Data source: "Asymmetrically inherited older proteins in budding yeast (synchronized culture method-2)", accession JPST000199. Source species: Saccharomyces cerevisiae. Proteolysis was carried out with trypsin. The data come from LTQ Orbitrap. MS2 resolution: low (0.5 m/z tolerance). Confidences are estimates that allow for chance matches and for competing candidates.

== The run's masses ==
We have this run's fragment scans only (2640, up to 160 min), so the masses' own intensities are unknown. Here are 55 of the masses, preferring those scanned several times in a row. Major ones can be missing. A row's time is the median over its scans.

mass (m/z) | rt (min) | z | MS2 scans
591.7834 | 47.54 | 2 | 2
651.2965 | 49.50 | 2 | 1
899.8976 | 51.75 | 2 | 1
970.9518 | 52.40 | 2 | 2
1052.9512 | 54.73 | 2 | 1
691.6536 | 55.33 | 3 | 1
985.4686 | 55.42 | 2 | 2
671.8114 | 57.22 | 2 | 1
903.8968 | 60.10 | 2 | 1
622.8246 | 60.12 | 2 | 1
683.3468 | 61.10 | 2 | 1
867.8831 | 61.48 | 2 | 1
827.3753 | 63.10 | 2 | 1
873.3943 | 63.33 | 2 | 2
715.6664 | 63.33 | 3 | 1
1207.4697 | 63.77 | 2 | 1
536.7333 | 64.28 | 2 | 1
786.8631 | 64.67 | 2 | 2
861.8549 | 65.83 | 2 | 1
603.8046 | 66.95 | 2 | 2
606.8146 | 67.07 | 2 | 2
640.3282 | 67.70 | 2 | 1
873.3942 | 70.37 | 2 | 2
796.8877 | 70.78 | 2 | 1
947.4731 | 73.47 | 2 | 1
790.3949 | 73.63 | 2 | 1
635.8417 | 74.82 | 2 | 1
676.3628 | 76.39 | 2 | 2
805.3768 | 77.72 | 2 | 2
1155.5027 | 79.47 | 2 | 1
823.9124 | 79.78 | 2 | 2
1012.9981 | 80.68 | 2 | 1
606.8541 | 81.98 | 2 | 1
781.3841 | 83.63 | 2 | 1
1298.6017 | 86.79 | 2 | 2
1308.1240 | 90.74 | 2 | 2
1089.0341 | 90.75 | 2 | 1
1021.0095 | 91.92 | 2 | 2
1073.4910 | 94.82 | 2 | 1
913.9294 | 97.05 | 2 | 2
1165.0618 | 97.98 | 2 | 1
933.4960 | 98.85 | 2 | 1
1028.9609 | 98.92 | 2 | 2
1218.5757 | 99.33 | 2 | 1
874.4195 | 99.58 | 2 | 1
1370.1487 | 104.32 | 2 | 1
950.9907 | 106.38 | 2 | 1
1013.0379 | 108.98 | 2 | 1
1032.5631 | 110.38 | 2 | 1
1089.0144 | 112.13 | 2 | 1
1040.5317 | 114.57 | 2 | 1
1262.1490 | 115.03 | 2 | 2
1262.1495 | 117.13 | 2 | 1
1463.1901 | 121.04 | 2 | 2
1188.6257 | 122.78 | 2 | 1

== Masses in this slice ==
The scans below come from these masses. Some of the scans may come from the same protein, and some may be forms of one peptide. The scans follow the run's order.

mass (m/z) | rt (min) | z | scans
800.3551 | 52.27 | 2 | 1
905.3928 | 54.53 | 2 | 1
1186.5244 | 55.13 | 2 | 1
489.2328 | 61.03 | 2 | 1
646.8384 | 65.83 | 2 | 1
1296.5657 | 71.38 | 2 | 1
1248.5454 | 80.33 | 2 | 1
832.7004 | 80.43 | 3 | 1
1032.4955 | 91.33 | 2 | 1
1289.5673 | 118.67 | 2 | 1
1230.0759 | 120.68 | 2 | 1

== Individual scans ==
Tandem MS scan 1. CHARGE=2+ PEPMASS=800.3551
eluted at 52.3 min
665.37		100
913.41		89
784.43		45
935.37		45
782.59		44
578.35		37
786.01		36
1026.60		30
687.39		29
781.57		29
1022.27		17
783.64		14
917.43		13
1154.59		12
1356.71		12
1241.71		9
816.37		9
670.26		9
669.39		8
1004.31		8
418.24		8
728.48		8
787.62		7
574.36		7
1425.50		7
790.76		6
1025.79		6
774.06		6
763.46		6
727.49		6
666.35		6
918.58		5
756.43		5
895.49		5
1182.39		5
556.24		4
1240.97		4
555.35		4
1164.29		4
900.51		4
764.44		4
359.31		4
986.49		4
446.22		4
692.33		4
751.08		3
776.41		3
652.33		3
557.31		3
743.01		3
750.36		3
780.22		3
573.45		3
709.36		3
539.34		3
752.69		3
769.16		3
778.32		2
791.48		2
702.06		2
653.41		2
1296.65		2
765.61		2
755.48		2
Leading candidate: DQDSQIELSC(cam)NER(+6), 0.99
Source protein: Signal recognition particle subunit SRP72 (SRP72, P38688)
Peak assignments:
y7: 913.41
y6: 784.43
y8: 1026.60
b6: 687.39
y9: 1154.59
y11: 1356.71
y10: 1241.71
b7: 816.37
b6-NH3: 670.26
b6-H2O: 669.39
a4: 418.24
b5: 574.36
y7-H2O: 895.49
b5-H2O: 556.24
b3: 359.31
b4: 446.22
y12(2+): 743.01
precursor-H2O(2+): 791.48

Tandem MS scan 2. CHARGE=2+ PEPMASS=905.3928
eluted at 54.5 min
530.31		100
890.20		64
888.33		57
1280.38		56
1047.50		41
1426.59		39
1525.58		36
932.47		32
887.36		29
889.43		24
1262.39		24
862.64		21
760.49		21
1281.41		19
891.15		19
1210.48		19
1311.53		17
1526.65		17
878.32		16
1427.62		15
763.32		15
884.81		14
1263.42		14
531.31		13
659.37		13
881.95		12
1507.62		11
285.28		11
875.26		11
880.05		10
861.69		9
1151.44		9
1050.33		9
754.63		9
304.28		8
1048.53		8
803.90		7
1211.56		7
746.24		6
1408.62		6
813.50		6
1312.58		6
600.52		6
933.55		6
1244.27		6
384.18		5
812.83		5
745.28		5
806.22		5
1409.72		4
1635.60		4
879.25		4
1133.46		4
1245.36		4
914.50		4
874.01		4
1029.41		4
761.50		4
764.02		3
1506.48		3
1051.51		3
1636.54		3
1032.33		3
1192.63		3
Leading candidate: NAVVDTYDGDTEPEER, 0.99
Source protein: ATP-dependent helicase HRQ1 (HRQ1, Q05549)
Peak assignments:
y4: 530.31
b12: 1280.38
y9: 1047.50
y12: 1426.59
y13: 1525.58
y8: 932.47
b12-H2O: 1262.39
y6: 760.49
b12 iso1: 1281.41
y10: 1210.48
y11: 1311.53
y13 iso1: 1526.65
b8: 878.32
y12 iso1: 1427.62
b7: 763.32
b12-H2O iso1: 1263.42
y4 iso1: 531.31
y5: 659.37
y13-H2O: 1507.62
b3: 285.28
y7: 875.26
b11: 1151.44
b10: 1050.33
y13-H2O(2+): 754.63
y2: 304.28
y9 iso1: 1048.53
y14-H2O(2+): 803.90
y10 iso1: 1211.56
b7-NH3: 746.24
y12-H2O: 1408.62
y11 iso1: 1312.58
b6: 600.52
y8 iso1: 933.55
b4: 384.18
y14(2+): 812.83
b7-H2O: 745.28
y12-H2O iso1: 1409.72
b15: 1635.60
b8 iso1: 879.25
b11-H2O: 1133.46
y8-H2O: 914.50
y9-H2O: 1029.41
y6 iso1: 761.50
b14: 1506.48
b10 iso1: 1051.51
b15 iso1: 1636.54
b10-H2O: 1032.33
y10-H2O: 1192.63

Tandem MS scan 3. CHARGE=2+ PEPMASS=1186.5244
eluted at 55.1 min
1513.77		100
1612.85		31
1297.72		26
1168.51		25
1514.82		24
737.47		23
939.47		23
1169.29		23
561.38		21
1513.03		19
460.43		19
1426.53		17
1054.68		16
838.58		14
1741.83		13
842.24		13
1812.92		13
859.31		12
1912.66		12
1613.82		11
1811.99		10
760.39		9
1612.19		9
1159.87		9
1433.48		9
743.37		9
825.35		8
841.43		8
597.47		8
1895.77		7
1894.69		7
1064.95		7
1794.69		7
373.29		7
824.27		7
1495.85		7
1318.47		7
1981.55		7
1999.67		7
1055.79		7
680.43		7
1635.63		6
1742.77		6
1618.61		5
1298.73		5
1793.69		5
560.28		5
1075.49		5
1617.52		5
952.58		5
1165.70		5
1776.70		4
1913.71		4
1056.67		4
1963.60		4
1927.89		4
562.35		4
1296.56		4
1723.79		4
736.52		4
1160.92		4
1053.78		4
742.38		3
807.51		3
Leading candidate: NESNDAEVSENEDTTGLTSPTR(+6), 0.99
Source protein: Ubiquitin carboxyl-terminal hydrolase 2 (UBP2, Q01476)
Peak assignments:
y14: 1513.77
y15: 1612.85
y12: 1297.72
y14 iso1: 1514.82
y7: 737.47
y9: 939.47
y13: 1426.53
y10: 1054.68
y8: 838.58
y16: 1741.83
b8-NH3: 842.24
y17: 1812.92
b8: 859.31
y15 iso1: 1613.82
b7: 760.39
b13: 1433.48
b7-NH3: 743.37
b8-H2O: 841.43
y20(2+): 1064.95
y14-H2O: 1495.85
b12: 1318.47
y10 iso1: 1055.79
y6: 680.43
b15: 1635.63
y16 iso1: 1742.77
b15-NH3: 1618.61
y12 iso1: 1298.73
b5: 560.28
b10: 1075.49
b15-H2O: 1617.52
y11-H2O: 1165.70
y18: 1927.89
y16-H2O: 1723.79
b7-H2O: 742.38

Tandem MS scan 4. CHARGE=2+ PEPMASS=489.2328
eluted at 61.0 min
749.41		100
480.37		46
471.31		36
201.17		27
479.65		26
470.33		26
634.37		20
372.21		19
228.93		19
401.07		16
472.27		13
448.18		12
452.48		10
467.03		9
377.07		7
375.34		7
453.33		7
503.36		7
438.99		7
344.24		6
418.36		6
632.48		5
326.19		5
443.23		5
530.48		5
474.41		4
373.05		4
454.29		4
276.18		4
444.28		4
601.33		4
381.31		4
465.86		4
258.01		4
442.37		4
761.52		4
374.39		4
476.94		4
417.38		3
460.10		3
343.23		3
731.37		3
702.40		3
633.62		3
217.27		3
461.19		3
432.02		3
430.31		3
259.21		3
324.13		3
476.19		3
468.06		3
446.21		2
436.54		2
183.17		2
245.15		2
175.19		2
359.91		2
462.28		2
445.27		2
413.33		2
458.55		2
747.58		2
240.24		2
Leading candidate: DLDWATEK, 0.99
Source protein: Acetyl-coenzyme A synthetase 1 (ACS1, Q01574)
Peak assignments:
y6: 749.41
precursor-H2O(2+): 480.37
a2: 201.17
y5: 634.37
b2: 228.93
y4: 448.18
b3: 344.24
b3-H2O: 326.19
y2: 276.18
b5: 601.33
y6-H2O: 731.37
b6: 702.40
y4-H2O: 430.31

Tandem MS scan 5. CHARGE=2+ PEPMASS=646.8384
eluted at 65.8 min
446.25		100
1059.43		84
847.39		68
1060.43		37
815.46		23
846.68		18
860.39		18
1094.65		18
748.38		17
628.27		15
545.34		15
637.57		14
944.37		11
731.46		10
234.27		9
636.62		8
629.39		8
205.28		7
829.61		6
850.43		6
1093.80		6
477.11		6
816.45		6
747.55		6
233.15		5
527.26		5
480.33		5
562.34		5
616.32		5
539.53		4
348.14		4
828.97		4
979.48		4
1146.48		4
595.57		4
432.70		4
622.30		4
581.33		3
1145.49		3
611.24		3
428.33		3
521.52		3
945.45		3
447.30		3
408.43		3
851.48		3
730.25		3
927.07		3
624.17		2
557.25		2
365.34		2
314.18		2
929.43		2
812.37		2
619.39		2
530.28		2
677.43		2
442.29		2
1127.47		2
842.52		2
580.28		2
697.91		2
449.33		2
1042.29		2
Leading candidate: SRYNRAVPDSK, 0.99
Source protein: Large ribosomal subunit protein uL16 (RPL10, P41805)
Peak assignments:
y4: 446.25
b9: 1059.43
b7: 847.39
b9 iso1: 1060.43
b6: 748.38
y5: 545.34
precursor-H2O(2+): 637.57
b8: 944.37
b6-NH3: 731.46
y2: 234.27
y5-H2O: 527.26
y6: 616.32
b10: 1146.48
b8 iso1: 945.45
y4 iso1: 447.30
b5: 677.43

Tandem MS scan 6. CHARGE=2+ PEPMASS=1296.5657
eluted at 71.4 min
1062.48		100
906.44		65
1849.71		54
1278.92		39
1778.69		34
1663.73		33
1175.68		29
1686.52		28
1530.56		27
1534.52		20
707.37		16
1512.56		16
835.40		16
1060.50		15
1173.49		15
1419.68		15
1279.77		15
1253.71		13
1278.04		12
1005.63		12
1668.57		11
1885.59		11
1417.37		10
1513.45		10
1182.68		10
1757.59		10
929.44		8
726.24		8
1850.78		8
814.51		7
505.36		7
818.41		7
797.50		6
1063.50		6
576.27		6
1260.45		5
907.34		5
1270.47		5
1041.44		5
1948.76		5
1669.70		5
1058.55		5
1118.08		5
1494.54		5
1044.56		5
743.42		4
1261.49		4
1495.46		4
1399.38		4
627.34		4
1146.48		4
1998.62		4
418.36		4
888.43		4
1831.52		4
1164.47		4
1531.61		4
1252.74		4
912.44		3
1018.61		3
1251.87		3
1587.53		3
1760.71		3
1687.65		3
Leading candidate: VEEDGNVADEDDEIGVAQMASSPSK, 0.99
Source protein: Kelch repeat-containing protein 1 (KEL1, P38853)
Peak assignments:
y11: 1062.48
y9: 906.44
y18: 1849.71
y17: 1778.69
y16: 1663.73
y12: 1175.68
b16: 1686.52
b14: 1530.56
y15: 1534.52
y7: 707.37
b14-H2O: 1512.56
y8: 835.40
y21(2+): 1060.50
b11: 1173.49
y14: 1419.68
y10: 1005.63
b16-H2O: 1668.57
b18: 1885.59
b13: 1417.37
b14-H2O iso1: 1513.45
y23(2+): 1182.68
b17: 1757.59
b9: 929.44
b7-NH3: 726.24
y18 iso1: 1850.78
b8: 814.51
y5: 505.36
y8-NH3: 818.41
y11 iso1: 1063.50
y6: 576.27
a12: 1260.45
y9 iso1: 907.34
b12-H2O: 1270.47
b10-NH3: 1041.44
y19: 1948.76
b10: 1058.55
y22(2+): 1118.08
y11-H2O: 1044.56
b7: 743.42
b13-H2O: 1399.38
b6-NH3: 627.34
b19-H2O: 1998.62
y4: 418.36
y9-H2O: 888.43
b14 iso1: 1531.61
b9-NH3: 912.44
b15: 1587.53
y17-H2O: 1760.71
b16 iso1: 1687.65

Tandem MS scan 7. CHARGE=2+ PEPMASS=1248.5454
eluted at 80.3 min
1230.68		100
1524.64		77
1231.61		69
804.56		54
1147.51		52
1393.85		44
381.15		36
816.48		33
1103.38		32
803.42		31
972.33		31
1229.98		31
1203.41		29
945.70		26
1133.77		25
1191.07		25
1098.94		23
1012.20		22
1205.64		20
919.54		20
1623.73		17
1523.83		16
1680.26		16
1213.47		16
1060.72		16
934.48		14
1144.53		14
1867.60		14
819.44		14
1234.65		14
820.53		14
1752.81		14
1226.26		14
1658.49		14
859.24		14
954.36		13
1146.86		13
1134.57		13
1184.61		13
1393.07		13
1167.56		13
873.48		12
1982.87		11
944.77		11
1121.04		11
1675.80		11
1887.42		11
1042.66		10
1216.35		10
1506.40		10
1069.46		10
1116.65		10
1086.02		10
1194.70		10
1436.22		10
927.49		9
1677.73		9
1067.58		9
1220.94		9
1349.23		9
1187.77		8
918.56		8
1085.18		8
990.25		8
Leading candidate: DIAITDDEVMMDSDEGSGLDPHK(+6), 0.99
Source protein: Congo red hypersensitive protein 2 (UTR2, P32623)
Peak assignments:
y14: 1524.64
y11: 1147.51
y13: 1393.85
y8: 816.48
b10: 1103.38
y15-H2O(2+): 803.42
b9: 972.33
y9: 945.70
y22(2+): 1191.07
y20(2+): 1098.94
y15: 1623.73
y10: 1060.72
y17(2+): 934.48
y17: 1867.60
b11: 1234.65
y16: 1752.81
b9-H2O: 954.36
b8: 873.48
y18: 1982.87
y19(2+): 1042.66
y9-H2O: 927.49

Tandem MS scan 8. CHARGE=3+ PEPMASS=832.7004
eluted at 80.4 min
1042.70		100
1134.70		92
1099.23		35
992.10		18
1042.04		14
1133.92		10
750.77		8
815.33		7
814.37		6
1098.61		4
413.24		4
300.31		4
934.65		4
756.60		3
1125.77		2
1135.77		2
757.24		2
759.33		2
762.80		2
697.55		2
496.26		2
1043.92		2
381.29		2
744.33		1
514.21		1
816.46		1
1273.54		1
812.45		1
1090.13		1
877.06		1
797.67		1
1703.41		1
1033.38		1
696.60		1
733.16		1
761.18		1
The same neutral mass as scan 7, in a different charge state and at about the same time. Shared peaks include that scan's y17(2+), y19(2+) and y20(2+).
Leading candidate: DIAITDDEVMMDSDEGSGLDPHK(+6), 0.99
Source protein: Congo red hypersensitive protein 2 (UTR2, P32623)
Peak assignments:
y19(2+): 1042.70
y21(2+): 1134.70
y20(2+): 1099.23
y18(2+): 992.10
y21-H2O(3+): 750.77
b4: 413.24
b3: 300.31
y17(2+): 934.65
y21(3+): 756.60
b7: 744.33

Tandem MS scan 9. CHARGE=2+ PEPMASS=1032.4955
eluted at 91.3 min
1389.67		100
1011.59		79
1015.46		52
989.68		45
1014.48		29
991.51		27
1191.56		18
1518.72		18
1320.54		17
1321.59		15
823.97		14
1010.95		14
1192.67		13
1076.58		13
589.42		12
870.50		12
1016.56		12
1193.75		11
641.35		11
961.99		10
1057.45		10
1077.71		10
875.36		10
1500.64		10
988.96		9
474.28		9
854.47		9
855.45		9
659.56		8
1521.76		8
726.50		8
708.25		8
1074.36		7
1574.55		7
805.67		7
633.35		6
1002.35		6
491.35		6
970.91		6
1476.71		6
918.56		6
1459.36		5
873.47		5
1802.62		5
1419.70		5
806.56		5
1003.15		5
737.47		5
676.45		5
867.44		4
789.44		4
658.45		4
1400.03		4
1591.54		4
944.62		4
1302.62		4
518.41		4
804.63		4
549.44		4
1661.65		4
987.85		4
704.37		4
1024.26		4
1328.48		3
Leading candidate: SITEITVEDPNEAFDDLR, 0.90
Source protein: Histone acetyltransferase type B catalytic subunit (HAT1, Q12341)
Peak assignments:
y10: 1191.56
a14: 1518.72
y11: 1320.54
y11 iso1: 1321.59
y10 iso1: 1192.67
y9: 1076.58
y9 iso1: 1077.71
y17(2+): 988.96
b7-H2O: 726.50
b8: 873.47
y12: 1419.70
y11-H2O: 1302.62
y4: 518.41
b15: 1661.65
b12: 1328.48

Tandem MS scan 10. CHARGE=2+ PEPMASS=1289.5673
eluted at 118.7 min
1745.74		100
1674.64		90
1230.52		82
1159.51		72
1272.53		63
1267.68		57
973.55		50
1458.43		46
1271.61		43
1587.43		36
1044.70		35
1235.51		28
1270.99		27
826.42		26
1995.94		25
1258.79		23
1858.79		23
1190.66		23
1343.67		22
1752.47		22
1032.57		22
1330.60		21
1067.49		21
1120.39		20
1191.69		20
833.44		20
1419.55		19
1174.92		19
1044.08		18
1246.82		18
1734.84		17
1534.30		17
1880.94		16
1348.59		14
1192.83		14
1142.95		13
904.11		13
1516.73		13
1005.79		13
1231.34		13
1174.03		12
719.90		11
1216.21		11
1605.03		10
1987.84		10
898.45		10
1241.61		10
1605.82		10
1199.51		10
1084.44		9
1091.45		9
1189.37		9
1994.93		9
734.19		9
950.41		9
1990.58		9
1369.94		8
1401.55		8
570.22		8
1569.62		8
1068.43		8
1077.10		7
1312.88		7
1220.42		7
Leading candidate: FQDAEEIASEDIADAFQQMYEK, 0.99
Source protein: GPI-anchor transamidase (GPI8, P49018)
Peak assignments:
y15: 1745.74
y14: 1674.64
y10: 1230.52
y9: 1159.51
y7: 973.55
y12: 1458.43
y13: 1587.43
y8: 1044.70
b11: 1235.51
y6: 826.42
y16: 1858.79
y11: 1343.67
b12-H2O: 1330.60
b10: 1120.39
b7: 833.44
b13: 1419.55
b16-H2O: 1734.84
b17: 1880.94
b12: 1348.59
b14-H2O: 1516.73
y10 iso1: 1231.34
y21(2+): 1216.21
y17: 1987.84
b13-H2O: 1401.55
y4: 570.22
y13-H2O: 1569.62

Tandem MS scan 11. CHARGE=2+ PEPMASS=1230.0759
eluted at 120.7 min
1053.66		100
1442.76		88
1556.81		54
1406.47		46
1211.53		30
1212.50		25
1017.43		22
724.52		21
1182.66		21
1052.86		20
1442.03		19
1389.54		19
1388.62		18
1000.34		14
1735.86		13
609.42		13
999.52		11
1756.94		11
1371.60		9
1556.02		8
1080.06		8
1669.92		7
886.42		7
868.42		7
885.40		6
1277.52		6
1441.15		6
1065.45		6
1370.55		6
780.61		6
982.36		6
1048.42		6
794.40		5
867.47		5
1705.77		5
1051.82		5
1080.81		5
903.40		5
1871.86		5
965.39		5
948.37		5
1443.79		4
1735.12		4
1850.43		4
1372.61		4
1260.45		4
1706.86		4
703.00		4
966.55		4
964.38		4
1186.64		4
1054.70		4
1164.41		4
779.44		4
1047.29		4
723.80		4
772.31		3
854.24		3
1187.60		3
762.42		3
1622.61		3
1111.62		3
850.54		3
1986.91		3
Leading candidate: NEQTDDSINPYEPLIDWFTR(+6), 0.90
Source protein: Ribosome biogenesis protein ERB1 (ERB1, Q04660)
Peak assignments:
y8: 1053.66
y11: 1442.76
y12: 1556.81
b12: 1406.47
b9: 1017.43
y9: 1182.66
b12-NH3: 1389.54
b12-H2O: 1388.62
b9-NH3: 1000.34
b9-H2O: 999.52
y14: 1756.94
y13: 1669.92
b8-NH3: 886.42
b8-H2O: 885.40
b11: 1277.52
b8: 903.40
y15: 1871.86
y11 iso1: 1443.79
b11-NH3: 1260.45
y8 iso1: 1054.70
b7-H2O: 772.31
a7: 762.42
y16: 1986.91

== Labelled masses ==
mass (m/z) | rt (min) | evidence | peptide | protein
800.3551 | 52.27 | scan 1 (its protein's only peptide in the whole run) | DQDSQIELSC(cam)NER(+6) | SRP72 (rests on one peptide)
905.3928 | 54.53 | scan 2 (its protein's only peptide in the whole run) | NAVVDTYDGDTEPEER | HRQ1 (rests on one peptide)
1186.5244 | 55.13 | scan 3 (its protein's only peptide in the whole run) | NESNDAEVSENEDTTGLTSPTR(+6) | UBP2 (rests on one peptide)
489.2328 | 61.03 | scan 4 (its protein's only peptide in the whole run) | DLDWATEK | ACS1 (rests on one peptide)
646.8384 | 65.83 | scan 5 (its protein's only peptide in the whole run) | SRYNRAVPDSK | RPL10 (rests on one peptide)
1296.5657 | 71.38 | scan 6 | VEEDGNVADEDDEIGVAQMASSPSK | KEL1
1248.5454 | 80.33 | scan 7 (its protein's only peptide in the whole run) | DIAITDDEVMMDSDEGSGLDPHK(+6) | UTR2 (rests on one peptide)
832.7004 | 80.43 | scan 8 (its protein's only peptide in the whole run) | DIAITDDEVMMDSDEGSGLDPHK(+6) | UTR2 (rests on one peptide)
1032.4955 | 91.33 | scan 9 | SITEITVEDPNEAFDDLR | HAT1
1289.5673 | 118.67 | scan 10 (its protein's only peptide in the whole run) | FQDAEEIASEDIADAFQQMYEK | GPI8 (rests on one peptide)
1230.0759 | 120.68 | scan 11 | NEQTDDSINPYEPLIDWFTR(+6) | ERB1